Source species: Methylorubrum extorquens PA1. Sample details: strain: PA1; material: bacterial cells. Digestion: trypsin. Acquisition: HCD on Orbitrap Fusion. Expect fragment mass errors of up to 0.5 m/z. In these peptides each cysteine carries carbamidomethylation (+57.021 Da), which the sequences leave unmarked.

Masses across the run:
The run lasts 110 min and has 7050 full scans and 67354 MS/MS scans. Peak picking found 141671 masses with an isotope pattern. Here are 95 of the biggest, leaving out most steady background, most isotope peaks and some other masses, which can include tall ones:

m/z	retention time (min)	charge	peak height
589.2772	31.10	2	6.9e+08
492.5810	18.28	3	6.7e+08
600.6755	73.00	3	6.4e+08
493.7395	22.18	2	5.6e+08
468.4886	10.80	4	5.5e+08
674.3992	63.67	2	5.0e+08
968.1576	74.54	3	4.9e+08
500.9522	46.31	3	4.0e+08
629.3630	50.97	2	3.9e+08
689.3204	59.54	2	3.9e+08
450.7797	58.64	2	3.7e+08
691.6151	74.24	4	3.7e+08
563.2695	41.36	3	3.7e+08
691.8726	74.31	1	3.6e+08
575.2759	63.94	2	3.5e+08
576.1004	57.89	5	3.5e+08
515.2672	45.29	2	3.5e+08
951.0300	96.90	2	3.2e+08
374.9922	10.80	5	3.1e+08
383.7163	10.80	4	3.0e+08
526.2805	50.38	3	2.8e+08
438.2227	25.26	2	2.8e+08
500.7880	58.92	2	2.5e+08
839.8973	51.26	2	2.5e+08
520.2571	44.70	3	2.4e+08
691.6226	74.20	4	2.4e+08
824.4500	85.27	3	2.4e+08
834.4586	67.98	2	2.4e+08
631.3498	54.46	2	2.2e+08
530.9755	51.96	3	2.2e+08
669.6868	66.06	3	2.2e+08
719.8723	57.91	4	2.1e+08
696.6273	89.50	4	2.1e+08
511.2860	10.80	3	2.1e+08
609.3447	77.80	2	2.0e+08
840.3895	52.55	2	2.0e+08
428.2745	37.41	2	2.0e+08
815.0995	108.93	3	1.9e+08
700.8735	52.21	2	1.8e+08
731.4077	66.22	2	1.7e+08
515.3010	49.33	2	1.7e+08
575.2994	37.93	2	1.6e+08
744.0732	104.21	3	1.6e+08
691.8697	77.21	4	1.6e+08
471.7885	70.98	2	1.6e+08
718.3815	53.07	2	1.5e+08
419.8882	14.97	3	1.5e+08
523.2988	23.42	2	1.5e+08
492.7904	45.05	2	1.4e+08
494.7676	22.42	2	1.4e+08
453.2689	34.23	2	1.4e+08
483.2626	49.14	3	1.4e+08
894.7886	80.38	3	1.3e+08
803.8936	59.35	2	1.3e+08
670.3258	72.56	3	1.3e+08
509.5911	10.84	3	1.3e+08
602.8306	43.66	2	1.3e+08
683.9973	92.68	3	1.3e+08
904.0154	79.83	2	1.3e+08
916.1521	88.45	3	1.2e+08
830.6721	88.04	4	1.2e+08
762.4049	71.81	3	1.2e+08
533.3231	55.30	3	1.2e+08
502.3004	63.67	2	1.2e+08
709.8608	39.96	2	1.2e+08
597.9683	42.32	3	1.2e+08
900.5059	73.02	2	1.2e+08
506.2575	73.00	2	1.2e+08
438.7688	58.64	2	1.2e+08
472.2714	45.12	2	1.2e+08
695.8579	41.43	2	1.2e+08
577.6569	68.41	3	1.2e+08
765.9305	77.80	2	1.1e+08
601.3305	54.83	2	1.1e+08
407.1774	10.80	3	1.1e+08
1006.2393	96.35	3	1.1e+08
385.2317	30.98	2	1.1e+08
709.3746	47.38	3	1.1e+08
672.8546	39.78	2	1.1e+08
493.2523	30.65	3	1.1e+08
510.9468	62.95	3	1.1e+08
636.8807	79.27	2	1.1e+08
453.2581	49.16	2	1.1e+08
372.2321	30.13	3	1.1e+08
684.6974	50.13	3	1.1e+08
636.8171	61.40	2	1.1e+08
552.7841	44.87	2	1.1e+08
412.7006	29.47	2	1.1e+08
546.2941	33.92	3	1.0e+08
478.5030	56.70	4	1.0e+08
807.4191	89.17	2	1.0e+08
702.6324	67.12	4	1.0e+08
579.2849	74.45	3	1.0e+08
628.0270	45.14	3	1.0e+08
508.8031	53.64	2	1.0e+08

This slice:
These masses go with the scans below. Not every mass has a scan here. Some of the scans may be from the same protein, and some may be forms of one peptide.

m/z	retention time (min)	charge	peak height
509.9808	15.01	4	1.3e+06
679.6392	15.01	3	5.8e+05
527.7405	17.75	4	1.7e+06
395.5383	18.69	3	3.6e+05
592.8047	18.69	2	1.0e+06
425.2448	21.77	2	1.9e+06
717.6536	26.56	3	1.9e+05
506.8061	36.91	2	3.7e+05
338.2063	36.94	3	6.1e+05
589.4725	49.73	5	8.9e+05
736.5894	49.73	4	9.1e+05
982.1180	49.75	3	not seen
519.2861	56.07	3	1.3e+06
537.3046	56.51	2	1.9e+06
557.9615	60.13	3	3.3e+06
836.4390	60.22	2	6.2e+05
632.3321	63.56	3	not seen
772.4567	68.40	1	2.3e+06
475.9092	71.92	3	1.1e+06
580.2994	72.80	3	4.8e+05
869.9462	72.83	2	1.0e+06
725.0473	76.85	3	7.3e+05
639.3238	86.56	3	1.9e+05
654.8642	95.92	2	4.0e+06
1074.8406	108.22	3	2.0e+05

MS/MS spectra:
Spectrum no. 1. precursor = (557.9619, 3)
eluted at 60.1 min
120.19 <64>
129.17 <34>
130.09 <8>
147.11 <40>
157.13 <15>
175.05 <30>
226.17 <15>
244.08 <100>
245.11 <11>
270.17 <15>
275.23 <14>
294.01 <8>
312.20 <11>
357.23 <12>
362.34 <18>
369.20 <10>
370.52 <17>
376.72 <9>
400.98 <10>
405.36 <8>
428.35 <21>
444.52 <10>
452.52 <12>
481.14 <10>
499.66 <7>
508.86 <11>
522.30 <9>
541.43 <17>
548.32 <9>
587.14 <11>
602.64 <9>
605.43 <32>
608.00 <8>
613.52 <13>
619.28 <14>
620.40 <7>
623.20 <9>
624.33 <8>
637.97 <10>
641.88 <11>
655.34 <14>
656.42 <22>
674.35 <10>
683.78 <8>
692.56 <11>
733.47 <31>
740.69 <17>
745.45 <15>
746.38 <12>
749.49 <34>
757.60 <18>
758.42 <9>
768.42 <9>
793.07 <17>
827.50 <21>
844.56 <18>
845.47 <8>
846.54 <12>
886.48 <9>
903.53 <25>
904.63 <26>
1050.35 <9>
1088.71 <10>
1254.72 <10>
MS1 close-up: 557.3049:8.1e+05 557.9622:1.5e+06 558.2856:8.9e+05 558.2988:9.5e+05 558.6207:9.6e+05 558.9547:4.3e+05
Likeliest peptide: SSNTGHALFTDIALPK (almost certain)
Source protein: Amylo-alpha-1,6-glucosidase (BK022_09855, A0A1S1PA09, Methylorubrum extorquens)
Peak identities:
- 120.19: immonium F
- 129.17: y1-18
- 147.11: y1
- 157.13: b2-18
- 175.05: b2
- 226.17: y2-18
- 244.08: y2
- 357.23: y3
- 428.35: y4
- 508.86: b10^2
- 541.43: y5
- 613.52: y11^2
- 641.88: y12^2
- 655.34: b7
- 656.42: y6
- 692.56: y13^2
- 749.49: y14^2
- 757.60: y7
- 758.42: y7+i
- 768.42: b8
- 793.07: y15^2
- 904.63: y8
- 1088.71: y10

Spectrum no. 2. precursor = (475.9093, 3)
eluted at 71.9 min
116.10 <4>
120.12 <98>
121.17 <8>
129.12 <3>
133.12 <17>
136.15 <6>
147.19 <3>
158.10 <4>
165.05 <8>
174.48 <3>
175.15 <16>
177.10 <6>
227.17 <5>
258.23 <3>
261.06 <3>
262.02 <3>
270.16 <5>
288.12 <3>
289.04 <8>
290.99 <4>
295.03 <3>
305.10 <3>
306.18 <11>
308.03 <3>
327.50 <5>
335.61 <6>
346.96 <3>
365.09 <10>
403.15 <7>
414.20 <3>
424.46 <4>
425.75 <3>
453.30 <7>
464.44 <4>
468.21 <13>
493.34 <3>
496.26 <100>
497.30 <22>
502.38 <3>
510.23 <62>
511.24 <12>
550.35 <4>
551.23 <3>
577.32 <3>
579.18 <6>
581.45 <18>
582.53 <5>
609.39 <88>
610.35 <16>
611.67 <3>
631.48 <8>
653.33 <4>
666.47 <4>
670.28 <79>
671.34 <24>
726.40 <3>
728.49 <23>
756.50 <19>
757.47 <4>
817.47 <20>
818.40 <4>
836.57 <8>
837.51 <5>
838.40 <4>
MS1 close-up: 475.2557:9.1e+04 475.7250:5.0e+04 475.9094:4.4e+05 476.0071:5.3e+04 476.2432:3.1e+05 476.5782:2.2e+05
Likeliest peptide: RLPELFCGFMR (almost certain)
Source protein: Amylo-alpha-1,6-glucosidase (BK022_09855, A0A1S1PA09, Methylorubrum extorquens)
Peak identities:
- 120.12: immonium F
- 129.12: a1
- 158.10: y1-17
- 175.15: y1
- 270.16: b2
- 288.12: y2-18
- 306.18: y2
- 453.30: y3
- 468.21: a4
- 496.26: b4
- 497.30: b4+i
- 510.23: y4
- 511.24: y4+i
- 609.39: b5
- 610.35: b5+i
- 670.28: y5
- 671.34: y5+i
- 728.49: a6
- 756.50: b6
- 757.47: b6+i
- 817.47: y6
- 818.40: y6+i

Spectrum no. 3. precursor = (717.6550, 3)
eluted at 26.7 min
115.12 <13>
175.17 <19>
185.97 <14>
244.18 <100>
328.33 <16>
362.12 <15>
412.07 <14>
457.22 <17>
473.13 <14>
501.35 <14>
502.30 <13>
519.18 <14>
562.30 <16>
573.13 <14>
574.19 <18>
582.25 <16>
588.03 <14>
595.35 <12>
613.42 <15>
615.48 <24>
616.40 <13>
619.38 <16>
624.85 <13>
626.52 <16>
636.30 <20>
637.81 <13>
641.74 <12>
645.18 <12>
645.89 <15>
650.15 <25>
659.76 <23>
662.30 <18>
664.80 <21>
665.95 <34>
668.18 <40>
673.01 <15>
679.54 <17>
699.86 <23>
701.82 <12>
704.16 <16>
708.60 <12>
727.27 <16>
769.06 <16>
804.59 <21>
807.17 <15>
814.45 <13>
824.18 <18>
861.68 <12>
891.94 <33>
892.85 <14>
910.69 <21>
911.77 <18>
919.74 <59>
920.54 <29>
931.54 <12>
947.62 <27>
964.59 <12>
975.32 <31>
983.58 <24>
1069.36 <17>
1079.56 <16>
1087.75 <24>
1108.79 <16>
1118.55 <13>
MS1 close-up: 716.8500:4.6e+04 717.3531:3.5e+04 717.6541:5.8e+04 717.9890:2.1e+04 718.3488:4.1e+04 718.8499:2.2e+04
Likeliest peptide: [+43.0058]-AAQDDAAHLHADGSEGQTASR (highly likely)
Source protein: Amylo-alpha-1,6-glucosidase (BK022_09855, A0A1S1PA09, Methylorubrum extorquens)
Peak identities:
- 115.12: b1
- 175.17: y1
- 185.97: b2
- 244.18: y2-18
- 562.30: y5
- 573.13: b11^2
- 619.38: y6
- 664.80: y13^2
- 668.18: b7-18
- 769.06: y15^2
- 804.59: y16^2
- 919.74: y18^2
- 983.58: y19^2

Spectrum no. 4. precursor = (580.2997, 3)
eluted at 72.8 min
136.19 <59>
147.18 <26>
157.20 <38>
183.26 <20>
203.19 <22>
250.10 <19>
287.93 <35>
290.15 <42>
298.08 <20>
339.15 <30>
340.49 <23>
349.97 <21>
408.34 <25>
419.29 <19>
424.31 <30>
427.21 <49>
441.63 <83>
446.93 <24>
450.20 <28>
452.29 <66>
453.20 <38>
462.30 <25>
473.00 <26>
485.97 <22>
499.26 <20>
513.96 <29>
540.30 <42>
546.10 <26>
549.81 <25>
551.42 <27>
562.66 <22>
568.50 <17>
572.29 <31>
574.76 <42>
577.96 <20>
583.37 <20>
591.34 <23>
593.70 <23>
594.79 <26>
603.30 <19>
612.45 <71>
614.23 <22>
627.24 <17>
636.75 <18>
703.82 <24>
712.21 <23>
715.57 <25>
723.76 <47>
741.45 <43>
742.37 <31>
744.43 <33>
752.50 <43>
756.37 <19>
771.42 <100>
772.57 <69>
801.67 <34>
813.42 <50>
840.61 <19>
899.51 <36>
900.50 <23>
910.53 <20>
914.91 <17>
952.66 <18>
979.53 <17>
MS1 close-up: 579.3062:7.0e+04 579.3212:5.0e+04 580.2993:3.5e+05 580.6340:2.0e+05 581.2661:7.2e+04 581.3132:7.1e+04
Likeliest peptide: GPIALCEVQGYVYAAK (almost certain)
Source protein: Amylo-alpha-1,6-glucosidase (BK022_09855, A0A1S1PA09, Methylorubrum extorquens)
Peak identities:
- 136.19: immonium Y
- 147.18: y1
- 250.10: b3-18
- 339.15: b4
- 424.31: a5
- 450.20: y8^2
- 452.29: y4 or b5
- 551.42: y5
- 594.79: b11^2
- 612.45: b6
- 741.45: b7
- 752.50: b14-18^2
- 771.42: y7
- 840.61: b8
- 899.51: y8
- 900.50: y8+i

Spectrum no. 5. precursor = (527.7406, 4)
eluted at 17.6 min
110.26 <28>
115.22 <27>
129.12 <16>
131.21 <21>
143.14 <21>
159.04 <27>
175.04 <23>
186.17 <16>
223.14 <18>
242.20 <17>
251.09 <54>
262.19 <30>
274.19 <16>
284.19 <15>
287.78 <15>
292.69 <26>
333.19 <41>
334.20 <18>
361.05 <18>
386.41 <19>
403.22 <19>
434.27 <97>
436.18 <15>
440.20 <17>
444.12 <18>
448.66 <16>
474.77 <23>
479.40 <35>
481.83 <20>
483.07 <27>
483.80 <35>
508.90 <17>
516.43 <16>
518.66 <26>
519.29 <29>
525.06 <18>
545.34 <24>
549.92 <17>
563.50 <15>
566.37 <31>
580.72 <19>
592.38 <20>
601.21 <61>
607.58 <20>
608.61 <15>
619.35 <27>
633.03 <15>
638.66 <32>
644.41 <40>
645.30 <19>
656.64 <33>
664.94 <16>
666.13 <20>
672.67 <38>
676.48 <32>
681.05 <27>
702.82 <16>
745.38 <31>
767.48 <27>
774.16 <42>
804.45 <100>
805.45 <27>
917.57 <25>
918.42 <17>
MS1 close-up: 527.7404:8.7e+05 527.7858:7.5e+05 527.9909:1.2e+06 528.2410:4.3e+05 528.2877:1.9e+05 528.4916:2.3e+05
Compared with scan 3, this peptide measures about 43.01 Da lighter. Shared peaks include scan 3's y1, y6, y13^2 and y16^2. Shifted by that mass: that scan's b2 to 143.14.
Likeliest peptide: AAQDDAAHLHADGSEGQTASR (almost certain)
Source protein: Amylo-alpha-1,6-glucosidase (BK022_09855, A0A1S1PA09, Methylorubrum extorquens)
Peak identities:
- 110.26: immonium H
- 143.14: b2
- 175.04: y1
- 262.19: y2
- 333.19: y3
- 434.27: y4
- 545.34: y5-17
- 619.35: y6
- 664.94: y13^2
- 681.05: b14^2
- 745.38: b15^2
- 774.16: b16^2
- 804.45: y16^2

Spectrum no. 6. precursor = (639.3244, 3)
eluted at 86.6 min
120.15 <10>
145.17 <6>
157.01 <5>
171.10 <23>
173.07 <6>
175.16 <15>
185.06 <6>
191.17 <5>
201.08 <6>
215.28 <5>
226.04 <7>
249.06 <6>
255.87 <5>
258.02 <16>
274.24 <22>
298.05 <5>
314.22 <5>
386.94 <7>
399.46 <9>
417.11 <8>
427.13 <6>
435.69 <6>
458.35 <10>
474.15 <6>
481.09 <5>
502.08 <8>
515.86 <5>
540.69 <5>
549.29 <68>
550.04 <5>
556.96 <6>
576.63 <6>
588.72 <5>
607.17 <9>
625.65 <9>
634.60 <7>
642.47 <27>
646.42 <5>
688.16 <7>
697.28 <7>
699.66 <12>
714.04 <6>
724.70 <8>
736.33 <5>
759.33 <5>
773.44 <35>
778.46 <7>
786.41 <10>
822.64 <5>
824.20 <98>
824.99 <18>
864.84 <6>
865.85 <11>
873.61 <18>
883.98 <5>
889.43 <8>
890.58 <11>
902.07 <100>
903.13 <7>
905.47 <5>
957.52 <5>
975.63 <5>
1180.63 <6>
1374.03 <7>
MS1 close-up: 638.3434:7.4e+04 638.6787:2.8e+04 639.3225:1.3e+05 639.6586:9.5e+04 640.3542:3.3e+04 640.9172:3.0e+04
Likeliest peptide: IGVTFDADYRDLFEVR (almost certain)
Source protein: Amylo-alpha-1,6-glucosidase (BK022_09855, A0A1S1PA09, Methylorubrum extorquens)
Peak identities:
- 120.15: immonium F
- 171.10: b2
- 175.16: y1
- 274.24: y2
- 549.29: y8^2
- 607.17: y9^2
- 642.47: y10^2
- 646.42: y5-17
- 699.66: y11^2
- 773.44: y12^2
- 778.46: y6
- 824.20: y13^2
- 873.61: y14^2
- 902.07: y15^2

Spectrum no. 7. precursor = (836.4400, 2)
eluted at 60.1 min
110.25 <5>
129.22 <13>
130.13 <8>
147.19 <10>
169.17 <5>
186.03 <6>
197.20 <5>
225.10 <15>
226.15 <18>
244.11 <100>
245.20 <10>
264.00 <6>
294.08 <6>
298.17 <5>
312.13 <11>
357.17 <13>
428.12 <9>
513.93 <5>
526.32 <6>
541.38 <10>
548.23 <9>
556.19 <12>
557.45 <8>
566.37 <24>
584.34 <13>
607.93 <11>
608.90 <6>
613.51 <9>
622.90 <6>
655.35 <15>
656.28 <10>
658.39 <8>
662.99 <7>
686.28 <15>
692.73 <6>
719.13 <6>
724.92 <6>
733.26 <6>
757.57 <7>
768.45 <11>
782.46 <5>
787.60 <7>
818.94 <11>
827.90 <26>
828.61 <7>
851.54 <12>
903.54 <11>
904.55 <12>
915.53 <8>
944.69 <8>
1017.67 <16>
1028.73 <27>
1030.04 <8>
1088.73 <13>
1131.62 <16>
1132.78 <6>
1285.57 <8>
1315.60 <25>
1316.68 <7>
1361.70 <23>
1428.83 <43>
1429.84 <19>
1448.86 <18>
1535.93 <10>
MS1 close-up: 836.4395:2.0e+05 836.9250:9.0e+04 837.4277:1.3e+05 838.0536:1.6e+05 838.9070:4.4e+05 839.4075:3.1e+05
The same neutral mass as scan 1, in a different charge state and at about the same time. Recurring here: scan 1's y2, y3, y5, y7, y8, y10, y11^2 and y13^2.
Likeliest peptide: SSNTGHALFTDIALPK (almost certain)
Source protein: Amylo-alpha-1,6-glucosidase (BK022_09855, A0A1S1PA09, Methylorubrum extorquens)
Peak identities:
- 110.25: immonium H
- 129.22: y1-18
- 147.19: y1 or a2
- 226.15: y2-18
- 244.11: y2
- 357.17: y3
- 541.38: y5
- 566.37: b6-18 or b11^2
- 584.34: b6
- 613.51: y11^2
- 622.90: b12^2
- 655.35: b7
- 658.39: b13^2
- 692.73: y13^2
- 757.57: y7
- 768.45: b8
- 904.55: y8
- 915.53: b9
- 1017.67: y9
- 1088.73: y10
- 1131.62: b11
- 1132.78: b11+i
- 1315.60: b13
- 1316.68: b13+i
- 1428.83: b14
- 1429.84: b14+i

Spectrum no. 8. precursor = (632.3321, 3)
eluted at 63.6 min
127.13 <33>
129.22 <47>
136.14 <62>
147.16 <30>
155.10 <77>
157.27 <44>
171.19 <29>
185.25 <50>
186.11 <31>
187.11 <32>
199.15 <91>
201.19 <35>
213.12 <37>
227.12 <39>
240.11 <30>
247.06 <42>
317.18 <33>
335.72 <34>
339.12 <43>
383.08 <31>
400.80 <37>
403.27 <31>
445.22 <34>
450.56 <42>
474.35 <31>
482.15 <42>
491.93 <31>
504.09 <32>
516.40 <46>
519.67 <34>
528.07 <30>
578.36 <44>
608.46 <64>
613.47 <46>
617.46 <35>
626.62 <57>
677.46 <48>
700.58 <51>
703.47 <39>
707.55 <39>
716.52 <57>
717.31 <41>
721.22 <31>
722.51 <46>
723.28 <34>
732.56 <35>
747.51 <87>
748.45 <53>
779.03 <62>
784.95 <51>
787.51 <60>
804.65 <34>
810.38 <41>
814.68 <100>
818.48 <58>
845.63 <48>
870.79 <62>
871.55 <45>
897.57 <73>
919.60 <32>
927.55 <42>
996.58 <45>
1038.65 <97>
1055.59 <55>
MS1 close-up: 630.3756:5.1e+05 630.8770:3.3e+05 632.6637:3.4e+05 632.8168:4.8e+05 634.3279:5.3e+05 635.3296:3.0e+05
Against scan 4, this peptide measures about 156.10 Da heavier. Shared peaks include that scan's b4. Moved by the same mass: that scan's y5 to 707.55 (y6 here), y7 to 927.55 (y8 here), y8 to 1055.59 (y9 here).
Likeliest peptide: GPIALCEVQGYVYAAKR (almost certain)
Source protein: Amylo-alpha-1,6-glucosidase (BK022_09855, A0A1S1PA09, Methylorubrum extorquens)
Peak identities:
- 127.13: a2
- 136.14: immonium Y
- 155.10: b2
- 240.11: a3
- 339.12: b4
- 445.22: y4
- 608.46: y5
- 626.62: precursor-18^3
- 707.55: y6
- 722.51: y12^2
- 779.03: y13^2
- 814.68: y14^2
- 919.60: y16^2
- 927.55: y8
- 1055.59: y9

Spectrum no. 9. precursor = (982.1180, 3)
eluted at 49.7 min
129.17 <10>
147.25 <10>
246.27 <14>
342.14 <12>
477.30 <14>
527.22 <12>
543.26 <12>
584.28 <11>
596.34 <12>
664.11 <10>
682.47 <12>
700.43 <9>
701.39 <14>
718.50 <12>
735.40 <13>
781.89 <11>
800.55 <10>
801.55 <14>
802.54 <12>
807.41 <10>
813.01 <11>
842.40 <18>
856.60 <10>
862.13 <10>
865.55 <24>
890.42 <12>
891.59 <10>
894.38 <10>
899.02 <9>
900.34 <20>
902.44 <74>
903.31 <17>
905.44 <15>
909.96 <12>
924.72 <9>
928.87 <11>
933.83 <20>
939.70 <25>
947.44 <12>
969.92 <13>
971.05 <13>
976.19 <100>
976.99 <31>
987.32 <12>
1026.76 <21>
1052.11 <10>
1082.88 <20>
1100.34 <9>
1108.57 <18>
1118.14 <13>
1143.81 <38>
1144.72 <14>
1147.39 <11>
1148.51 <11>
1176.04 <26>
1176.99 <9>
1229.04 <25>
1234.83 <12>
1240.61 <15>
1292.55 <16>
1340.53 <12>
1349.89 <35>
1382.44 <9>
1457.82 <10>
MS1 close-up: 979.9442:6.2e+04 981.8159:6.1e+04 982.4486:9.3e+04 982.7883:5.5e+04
Likeliest peptide: ETEQGLANQGWKDSHDSIFHADGAMAK via the M+1 peak (almost certain)
Source protein: Amylo-alpha-1,6-glucosidase (BK022_09855, A0A1S1PA09, Methylorubrum extorquens)
Peak identities:
- 129.17: y1-18
- 147.25: y1
- 342.14: b3-18
- 477.30: y5
- 527.22: b5-18
- 700.43: y13^2
- 701.39: a7 or y19^3
- 800.55: y8 or y22^3
- 801.55: y15^2
- 865.55: y16^2
- 899.02: b16^2
- 947.44: y9
- 976.19: precursor-18^3
- 987.32: y18^2
- 1143.81: y21^2
- 1147.39: y11
- 1229.04: y23^2
- 1292.55: y24^2
- 1457.82: b13

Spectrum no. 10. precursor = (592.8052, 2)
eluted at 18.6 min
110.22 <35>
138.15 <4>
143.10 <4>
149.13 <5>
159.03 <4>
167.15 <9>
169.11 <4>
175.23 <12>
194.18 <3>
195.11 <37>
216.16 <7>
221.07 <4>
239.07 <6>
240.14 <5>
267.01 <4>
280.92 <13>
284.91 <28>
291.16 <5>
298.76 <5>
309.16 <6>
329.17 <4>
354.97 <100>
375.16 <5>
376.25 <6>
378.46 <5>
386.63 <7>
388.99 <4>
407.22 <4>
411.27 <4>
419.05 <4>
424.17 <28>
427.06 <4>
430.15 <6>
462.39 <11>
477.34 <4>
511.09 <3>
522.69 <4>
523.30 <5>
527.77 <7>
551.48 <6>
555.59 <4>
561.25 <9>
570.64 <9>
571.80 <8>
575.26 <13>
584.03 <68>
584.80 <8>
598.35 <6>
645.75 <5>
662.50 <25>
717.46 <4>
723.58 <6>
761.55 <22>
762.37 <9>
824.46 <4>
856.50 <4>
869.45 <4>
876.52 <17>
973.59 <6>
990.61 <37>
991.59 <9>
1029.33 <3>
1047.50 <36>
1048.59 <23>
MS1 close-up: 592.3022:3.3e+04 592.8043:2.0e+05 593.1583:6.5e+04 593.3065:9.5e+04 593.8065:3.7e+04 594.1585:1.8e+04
Likeliest peptide: HGNDVTVSVTR (almost certain)
Source protein: Amylo-alpha-1,6-glucosidase (BK022_09855, A0A1S1PA09, Methylorubrum extorquens)
Peak identities:
- 167.15: a2
- 175.23: y1
- 195.11: b2
- 291.16: b3-18
- 309.16: b3
- 375.16: y3
- 407.22: b4-17
- 424.17: b4
- 462.39: y4
- 523.30: b5
- 561.25: y5
- 584.03: precursor-18^2
- 662.50: y6
- 723.58: b7
- 761.55: y7
- 762.37: y7+i
- 876.52: y8
- 973.59: y9-17
- 990.61: y9
- 991.59: y9+i
- 1047.50: y10
- 1048.59: y10+i

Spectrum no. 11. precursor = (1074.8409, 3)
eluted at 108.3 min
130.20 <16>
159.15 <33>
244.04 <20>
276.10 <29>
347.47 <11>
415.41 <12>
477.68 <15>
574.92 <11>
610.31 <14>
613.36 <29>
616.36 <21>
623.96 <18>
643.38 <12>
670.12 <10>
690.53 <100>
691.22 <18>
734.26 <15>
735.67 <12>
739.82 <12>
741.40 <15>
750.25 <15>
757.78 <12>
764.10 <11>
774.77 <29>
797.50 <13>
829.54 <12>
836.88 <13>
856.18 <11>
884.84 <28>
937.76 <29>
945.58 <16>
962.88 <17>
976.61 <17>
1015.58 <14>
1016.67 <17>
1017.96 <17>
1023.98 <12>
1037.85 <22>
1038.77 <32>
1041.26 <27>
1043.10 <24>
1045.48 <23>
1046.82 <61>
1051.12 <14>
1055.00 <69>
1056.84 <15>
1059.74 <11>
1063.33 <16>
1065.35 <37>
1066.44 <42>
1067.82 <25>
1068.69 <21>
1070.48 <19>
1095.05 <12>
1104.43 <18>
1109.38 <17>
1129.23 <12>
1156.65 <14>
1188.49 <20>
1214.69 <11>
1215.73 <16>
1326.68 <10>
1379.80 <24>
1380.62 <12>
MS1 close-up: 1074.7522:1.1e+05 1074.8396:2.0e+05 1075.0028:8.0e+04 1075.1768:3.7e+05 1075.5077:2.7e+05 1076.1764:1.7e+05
Likeliest peptide: no confident match

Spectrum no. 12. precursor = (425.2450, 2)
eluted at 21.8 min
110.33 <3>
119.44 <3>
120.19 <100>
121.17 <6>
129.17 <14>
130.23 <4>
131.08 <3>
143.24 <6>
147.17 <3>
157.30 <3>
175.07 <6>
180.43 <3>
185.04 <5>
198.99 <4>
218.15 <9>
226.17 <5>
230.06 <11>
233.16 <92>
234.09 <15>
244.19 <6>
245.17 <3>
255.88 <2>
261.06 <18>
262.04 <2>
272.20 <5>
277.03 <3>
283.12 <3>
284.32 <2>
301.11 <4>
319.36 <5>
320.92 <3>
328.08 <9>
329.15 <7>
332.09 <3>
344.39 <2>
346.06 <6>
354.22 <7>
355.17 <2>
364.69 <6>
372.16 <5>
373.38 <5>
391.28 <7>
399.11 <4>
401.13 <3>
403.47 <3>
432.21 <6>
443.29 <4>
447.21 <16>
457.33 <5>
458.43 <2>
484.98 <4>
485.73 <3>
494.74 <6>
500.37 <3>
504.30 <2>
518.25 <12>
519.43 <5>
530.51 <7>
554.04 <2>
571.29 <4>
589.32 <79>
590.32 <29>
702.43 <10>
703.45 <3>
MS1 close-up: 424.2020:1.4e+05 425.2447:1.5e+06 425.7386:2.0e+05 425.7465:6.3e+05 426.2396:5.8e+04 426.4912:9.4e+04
Likeliest peptide: FLAATQAK (almost certain)
Source protein: Amylo-alpha-1,6-glucosidase (BK022_09855, A0A1S1PA09, Methylorubrum extorquens)
Peak identities:
- 129.17: y1-18
- 147.17: y1
- 218.15: y2
- 233.16: a2
- 261.06: b2
- 328.08: y3-18
- 332.09: b3
- 447.21: y4
- 504.30: b5
- 518.25: y5
- 519.43: y5+i
- 571.29: y6-18
- 589.32: y6
- 590.32: y6+i
- 702.43: y7

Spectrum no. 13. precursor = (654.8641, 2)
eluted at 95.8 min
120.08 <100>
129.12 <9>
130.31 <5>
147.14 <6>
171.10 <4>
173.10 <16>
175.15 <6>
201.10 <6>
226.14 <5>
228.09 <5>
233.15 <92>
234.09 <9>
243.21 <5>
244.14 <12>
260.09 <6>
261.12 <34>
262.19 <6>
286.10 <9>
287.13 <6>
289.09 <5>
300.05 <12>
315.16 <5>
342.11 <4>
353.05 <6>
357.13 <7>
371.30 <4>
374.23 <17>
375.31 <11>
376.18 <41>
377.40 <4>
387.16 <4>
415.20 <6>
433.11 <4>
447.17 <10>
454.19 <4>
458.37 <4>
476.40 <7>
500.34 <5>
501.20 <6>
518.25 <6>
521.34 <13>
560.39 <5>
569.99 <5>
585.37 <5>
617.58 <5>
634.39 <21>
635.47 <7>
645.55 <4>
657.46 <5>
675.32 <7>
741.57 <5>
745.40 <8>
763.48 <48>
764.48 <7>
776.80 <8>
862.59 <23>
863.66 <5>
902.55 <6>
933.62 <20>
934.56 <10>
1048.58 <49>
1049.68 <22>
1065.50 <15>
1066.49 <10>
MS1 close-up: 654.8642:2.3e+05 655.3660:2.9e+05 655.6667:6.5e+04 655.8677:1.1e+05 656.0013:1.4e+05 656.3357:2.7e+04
Likeliest peptide: FLDAVELFNLK (almost certain)
Source protein: Amylo-alpha-1,6-glucosidase (BK022_09855, A0A1S1PA09, Methylorubrum extorquens)
Peak identities:
- 129.12: y1-18
- 147.14: y1
- 233.15: a2
- 244.14: b2-17
- 260.09: y2
- 261.12: b2
- 357.13: y3-17
- 374.23: y3
- 376.18: b3
- 447.17: b4
- 521.34: y4
- 634.39: y5
- 635.47: y5+i
- 657.46: b6-18
- 675.32: b6
- 745.40: y6-18
- 763.48: y6
- 764.48: y6+i
- 862.59: y7
- 863.66: y7+i
- 933.62: y8
- 934.56: y8+i
- 1048.58: y9
- 1049.68: y9+i

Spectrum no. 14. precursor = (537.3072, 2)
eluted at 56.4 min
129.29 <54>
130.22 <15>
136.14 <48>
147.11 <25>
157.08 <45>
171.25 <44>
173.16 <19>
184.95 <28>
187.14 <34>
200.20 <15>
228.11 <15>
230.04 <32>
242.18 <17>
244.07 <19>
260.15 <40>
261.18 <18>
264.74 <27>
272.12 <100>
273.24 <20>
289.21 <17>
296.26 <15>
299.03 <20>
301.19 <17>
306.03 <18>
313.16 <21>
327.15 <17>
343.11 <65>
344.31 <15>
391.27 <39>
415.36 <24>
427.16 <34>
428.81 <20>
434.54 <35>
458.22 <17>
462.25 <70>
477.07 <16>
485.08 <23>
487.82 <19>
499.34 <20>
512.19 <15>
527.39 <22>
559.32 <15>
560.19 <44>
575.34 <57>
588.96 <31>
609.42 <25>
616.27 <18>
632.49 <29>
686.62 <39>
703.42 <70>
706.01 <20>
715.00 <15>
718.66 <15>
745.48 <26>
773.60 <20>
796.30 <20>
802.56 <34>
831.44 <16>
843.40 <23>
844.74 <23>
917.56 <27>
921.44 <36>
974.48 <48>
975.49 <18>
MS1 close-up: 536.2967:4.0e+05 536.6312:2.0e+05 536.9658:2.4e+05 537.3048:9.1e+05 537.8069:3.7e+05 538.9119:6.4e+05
Likeliest peptide: VGDVQIAMLK (almost certain)
Source protein: Amylo-alpha-1,6-glucosidase (BK022_09855, A0A1S1PA09, Methylorubrum extorquens)
Peak identities:
- 147.11: y1
- 157.08: b2
- 242.18: y2-18
- 244.07: a3
- 260.15: y2
- 272.12: b3
- 391.27: y3
- 462.25: y4
- 487.82: y9^2
- 499.34: b5
- 575.34: y5
- 703.42: y6
- 796.30: b8-18
- 802.56: y7
- 917.56: y8
- 974.48: y9
- 975.49: y9+i

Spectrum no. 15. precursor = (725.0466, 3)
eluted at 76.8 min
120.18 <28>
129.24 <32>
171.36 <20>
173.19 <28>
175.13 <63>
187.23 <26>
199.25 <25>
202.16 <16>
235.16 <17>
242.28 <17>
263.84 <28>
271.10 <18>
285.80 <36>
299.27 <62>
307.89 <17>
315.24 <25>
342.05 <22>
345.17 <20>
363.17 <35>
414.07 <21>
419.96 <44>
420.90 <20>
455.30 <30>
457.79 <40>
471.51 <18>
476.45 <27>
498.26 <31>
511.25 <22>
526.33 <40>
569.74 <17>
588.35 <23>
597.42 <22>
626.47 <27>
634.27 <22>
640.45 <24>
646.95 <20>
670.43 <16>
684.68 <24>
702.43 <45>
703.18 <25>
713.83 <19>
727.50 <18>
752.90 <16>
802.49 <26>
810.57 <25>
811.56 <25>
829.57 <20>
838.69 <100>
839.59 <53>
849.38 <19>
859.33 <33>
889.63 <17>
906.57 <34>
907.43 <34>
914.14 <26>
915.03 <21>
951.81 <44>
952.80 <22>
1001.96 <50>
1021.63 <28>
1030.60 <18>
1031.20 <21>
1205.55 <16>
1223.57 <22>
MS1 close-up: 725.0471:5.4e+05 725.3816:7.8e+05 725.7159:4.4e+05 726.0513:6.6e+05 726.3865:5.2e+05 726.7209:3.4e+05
Likeliest peptide: RAAGVAAQLLSNDGFNGWGIR (almost certain)
Source protein: Amylo-alpha-1,6-glucosidase (BK022_09855, A0A1S1PA09, Methylorubrum extorquens)
Peak identities:
- 120.18: immonium F
- 129.24: a1
- 173.19: y3^2
- 175.13: y1
- 263.84: b6^2
- 299.27: b3
- 345.17: y3
- 363.17: b8^2
- 419.96: b9^2
- 455.30: b5
- 476.45: b10^2
- 526.33: b6
- 588.35: y5
- 597.42: b7
- 702.43: y6
- 727.50: b15-18^2
- 810.57: a9
- 838.69: b9
- 839.59: b9+i
- 849.38: y7
- 906.57: y8
- 951.81: b10
- 952.80: b10+i
- 1021.63: y9

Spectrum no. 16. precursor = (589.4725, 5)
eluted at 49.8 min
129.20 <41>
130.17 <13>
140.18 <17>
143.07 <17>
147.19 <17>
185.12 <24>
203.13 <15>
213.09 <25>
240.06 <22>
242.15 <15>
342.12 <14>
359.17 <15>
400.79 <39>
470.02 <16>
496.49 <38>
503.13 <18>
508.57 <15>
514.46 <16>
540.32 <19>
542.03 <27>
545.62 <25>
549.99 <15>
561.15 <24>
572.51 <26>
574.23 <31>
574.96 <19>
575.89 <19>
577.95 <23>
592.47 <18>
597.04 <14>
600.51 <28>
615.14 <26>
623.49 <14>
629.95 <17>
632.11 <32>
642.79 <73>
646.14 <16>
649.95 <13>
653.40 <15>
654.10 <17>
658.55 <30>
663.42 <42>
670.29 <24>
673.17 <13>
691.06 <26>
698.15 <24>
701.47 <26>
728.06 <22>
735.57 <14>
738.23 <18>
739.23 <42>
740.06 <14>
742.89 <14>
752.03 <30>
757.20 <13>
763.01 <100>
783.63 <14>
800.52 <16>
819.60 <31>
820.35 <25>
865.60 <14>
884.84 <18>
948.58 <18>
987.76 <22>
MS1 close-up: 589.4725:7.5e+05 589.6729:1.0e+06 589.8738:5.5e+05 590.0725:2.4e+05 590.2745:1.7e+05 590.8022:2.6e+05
Likeliest peptide: ETEQGLANQGWKDSHDSIFHADGAMAK (almost certain)
Source protein: Amylo-alpha-1,6-glucosidase (BK022_09855, A0A1S1PA09, Methylorubrum extorquens)
Peak identities:
- 129.20: y1-18
- 147.19: y1
- 400.79: y8^2
- 496.49: y14^3
- 592.47: y6
- 632.11: y12^2
- 658.55: b6
- 663.42: y7
- 701.47: y19^3 or a7
- 739.23: y20^3
- 763.01: y21^3
- 800.52: y8
- 819.60: y23^3
- 865.60: y16^2

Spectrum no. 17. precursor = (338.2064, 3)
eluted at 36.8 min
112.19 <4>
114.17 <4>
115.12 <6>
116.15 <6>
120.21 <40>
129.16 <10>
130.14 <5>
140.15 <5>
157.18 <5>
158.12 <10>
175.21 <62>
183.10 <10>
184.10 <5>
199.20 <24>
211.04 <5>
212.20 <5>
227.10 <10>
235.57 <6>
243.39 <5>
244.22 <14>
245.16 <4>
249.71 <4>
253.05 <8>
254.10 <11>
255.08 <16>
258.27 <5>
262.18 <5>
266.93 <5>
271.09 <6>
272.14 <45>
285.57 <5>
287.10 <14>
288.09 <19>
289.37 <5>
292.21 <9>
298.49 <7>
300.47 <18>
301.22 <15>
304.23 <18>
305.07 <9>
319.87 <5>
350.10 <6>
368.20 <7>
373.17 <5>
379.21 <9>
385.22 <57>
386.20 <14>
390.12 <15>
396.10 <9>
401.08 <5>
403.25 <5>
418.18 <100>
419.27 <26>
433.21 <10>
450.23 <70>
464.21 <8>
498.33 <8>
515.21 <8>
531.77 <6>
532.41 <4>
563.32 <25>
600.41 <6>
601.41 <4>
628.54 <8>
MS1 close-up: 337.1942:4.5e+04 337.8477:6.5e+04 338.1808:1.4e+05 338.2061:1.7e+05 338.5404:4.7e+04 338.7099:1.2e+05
Likeliest peptide: FRNPILPR (almost certain)
Source protein: Amylo-alpha-1,6-glucosidase (BK022_09855, A0A1S1PA09, Methylorubrum extorquens)
Peak identities:
- 120.21: immonium F
- 175.21: y1
- 254.10: y2-18
- 255.08: y2-17
- 272.14: y2
- 287.10: b2-17
- 304.23: b2
- 368.20: y3-17
- 385.22: y3
- 386.20: y3+i
- 390.12: a3
- 418.18: b3
- 419.27: b3+i
- 433.21: y7^2
- 498.33: y4
- 515.21: b4

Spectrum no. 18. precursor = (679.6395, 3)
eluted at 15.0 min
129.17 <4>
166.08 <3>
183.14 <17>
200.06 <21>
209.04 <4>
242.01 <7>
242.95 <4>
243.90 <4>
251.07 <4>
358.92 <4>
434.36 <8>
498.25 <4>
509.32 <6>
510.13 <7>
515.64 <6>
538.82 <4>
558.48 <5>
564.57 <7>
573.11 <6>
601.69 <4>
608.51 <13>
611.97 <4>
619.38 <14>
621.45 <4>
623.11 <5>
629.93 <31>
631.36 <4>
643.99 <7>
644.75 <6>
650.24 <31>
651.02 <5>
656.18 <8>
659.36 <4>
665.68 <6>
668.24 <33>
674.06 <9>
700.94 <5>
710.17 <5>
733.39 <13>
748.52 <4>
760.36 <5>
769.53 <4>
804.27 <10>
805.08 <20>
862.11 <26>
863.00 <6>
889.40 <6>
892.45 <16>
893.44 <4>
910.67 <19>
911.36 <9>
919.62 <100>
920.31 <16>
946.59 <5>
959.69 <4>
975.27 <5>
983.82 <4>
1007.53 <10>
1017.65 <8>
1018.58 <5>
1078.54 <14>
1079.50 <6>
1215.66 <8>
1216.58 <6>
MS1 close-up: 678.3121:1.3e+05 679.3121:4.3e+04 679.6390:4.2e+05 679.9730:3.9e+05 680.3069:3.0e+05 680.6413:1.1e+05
Likeliest peptide: AQDDAAHLHADGSEGQTASR (almost certain)
Source protein: Amylo-alpha-1,6-glucosidase (BK022_09855, A0A1S1PA09, Methylorubrum extorquens)
Peak identities:
- 183.14: b2-17
- 200.06: b2
- 434.36: y4
- 608.51: y12^2
- 619.38: y6
- 650.24: y19-18^3
- 656.18: y19^3 or y13-18^2
- 674.06: precursor-18^3
- 733.39: y14^2
- 748.52: y7
- 804.27: y16^2 or b8-18
- 862.11: y17^2
- 892.45: y9
- 893.44: y9+i
- 910.67: y18-18^2
- 919.62: y18^2
- 1007.53: y10
- 1078.54: y11
- 1079.50: y11+i
- 1215.66: y12
- 1216.58: y12+i

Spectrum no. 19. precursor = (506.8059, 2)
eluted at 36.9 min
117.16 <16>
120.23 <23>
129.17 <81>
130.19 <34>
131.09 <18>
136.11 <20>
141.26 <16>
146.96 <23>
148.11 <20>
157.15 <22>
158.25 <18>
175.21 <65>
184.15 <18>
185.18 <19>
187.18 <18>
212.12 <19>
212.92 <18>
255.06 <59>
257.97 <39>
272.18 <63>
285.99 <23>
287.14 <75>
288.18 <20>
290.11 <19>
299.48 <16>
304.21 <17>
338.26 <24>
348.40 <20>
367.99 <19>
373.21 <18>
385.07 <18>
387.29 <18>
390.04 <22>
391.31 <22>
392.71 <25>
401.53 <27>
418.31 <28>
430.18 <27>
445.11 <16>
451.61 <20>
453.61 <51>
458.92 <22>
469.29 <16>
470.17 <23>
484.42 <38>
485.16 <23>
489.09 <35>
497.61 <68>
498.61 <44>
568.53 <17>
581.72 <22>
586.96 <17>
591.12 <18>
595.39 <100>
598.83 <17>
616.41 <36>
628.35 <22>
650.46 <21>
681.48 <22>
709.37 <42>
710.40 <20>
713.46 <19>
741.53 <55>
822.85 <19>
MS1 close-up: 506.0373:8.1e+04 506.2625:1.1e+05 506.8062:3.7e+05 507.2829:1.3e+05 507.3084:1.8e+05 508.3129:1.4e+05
The same neutral mass as scan 17, in a different charge state and at about the same time. The peaks in common include that scan's b2, b3, y1 and y2.
Likeliest peptide: FRNPILPR (almost certain)
Source protein: Amylo-alpha-1,6-glucosidase (BK022_09855, A0A1S1PA09, Methylorubrum extorquens)
Peak identities:
- 157.15: y1-18
- 175.21: y1
- 272.18: y2
- 287.14: b2-17
- 304.21: b2
- 418.31: b3
- 497.61: precursor-18^2
- 595.39: y5
- 628.35: b5
- 709.37: y6
- 710.40: y6+i
- 741.53: b6

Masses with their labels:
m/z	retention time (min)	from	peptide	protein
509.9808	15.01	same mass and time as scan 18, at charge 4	AQDDAAHLHADGSEGQTASR	Amylo-alpha-1,6-glucosidase (A0A1S1PA09)
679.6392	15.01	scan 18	AQDDAAHLHADGSEGQTASR	Amylo-alpha-1,6-glucosidase (A0A1S1PA09)
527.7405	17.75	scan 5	AAQDDAAHLHADGSEGQTASR	Amylo-alpha-1,6-glucosidase (A0A1S1PA09)
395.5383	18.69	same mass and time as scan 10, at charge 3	HGNDVTVSVTR	Amylo-alpha-1,6-glucosidase (A0A1S1PA09)
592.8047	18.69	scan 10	HGNDVTVSVTR	Amylo-alpha-1,6-glucosidase (A0A1S1PA09)
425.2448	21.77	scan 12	FLAATQAK	Amylo-alpha-1,6-glucosidase (A0A1S1PA09)
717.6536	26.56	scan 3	[+43.0058]-AAQDDAAHLHADGSEGQTASR	Amylo-alpha-1,6-glucosidase (A0A1S1PA09)
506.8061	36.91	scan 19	FRNPILPR	Amylo-alpha-1,6-glucosidase (A0A1S1PA09)
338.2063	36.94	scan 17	FRNPILPR	Amylo-alpha-1,6-glucosidase (A0A1S1PA09)
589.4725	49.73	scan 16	ETEQGLANQGWKDSHDSIFHADGAMAK	Amylo-alpha-1,6-glucosidase (A0A1S1PA09)
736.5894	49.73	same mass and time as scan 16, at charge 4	ETEQGLANQGWKDSHDSIFHADGAMAK	Amylo-alpha-1,6-glucosidase (A0A1S1PA09)
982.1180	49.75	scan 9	ETEQGLANQGWKDSHDSIFHADGAMAK via the M+1 peak	Amylo-alpha-1,6-glucosidase (A0A1S1PA09)
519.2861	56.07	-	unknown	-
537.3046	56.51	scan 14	VGDVQIAMLK	Amylo-alpha-1,6-glucosidase (A0A1S1PA09)
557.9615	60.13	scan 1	SSNTGHALFTDIALPK	Amylo-alpha-1,6-glucosidase (A0A1S1PA09)
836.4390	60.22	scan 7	SSNTGHALFTDIALPK	Amylo-alpha-1,6-glucosidase (A0A1S1PA09)
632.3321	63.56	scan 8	GPIALCEVQGYVYAAKR	Amylo-alpha-1,6-glucosidase (A0A1S1PA09)
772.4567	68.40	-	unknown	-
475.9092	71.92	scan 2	RLPELFCGFMR	Amylo-alpha-1,6-glucosidase (A0A1S1PA09)
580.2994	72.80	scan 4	GPIALCEVQGYVYAAK	Amylo-alpha-1,6-glucosidase (A0A1S1PA09)
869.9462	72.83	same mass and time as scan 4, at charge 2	GPIALCEVQGYVYAAK	Amylo-alpha-1,6-glucosidase (A0A1S1PA09)
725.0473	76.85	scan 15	RAAGVAAQLLSNDGFNGWGIR	Amylo-alpha-1,6-glucosidase (A0A1S1PA09)
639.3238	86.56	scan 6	IGVTFDADYRDLFEVR	Amylo-alpha-1,6-glucosidase (A0A1S1PA09)
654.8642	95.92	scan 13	FLDAVELFNLK	Amylo-alpha-1,6-glucosidase (A0A1S1PA09)
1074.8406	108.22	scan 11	unknown	-

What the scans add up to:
- Scans 1, 2, 3, 4, 5, 6, 7, 8, 9, 10, 12, 13, 14, 15, 16, 17, 18 and 19: 14 peptides of Amylo-alpha-1,6-glucosidase (BK022_09855, A0A1S1PA09, Methylorubrum extorquens). These scans cover residues 2-22, 164-179, 381-388, 479-522, 578-614, 672-682, 726-744, 757-767 and 769-778 of its 778 residues.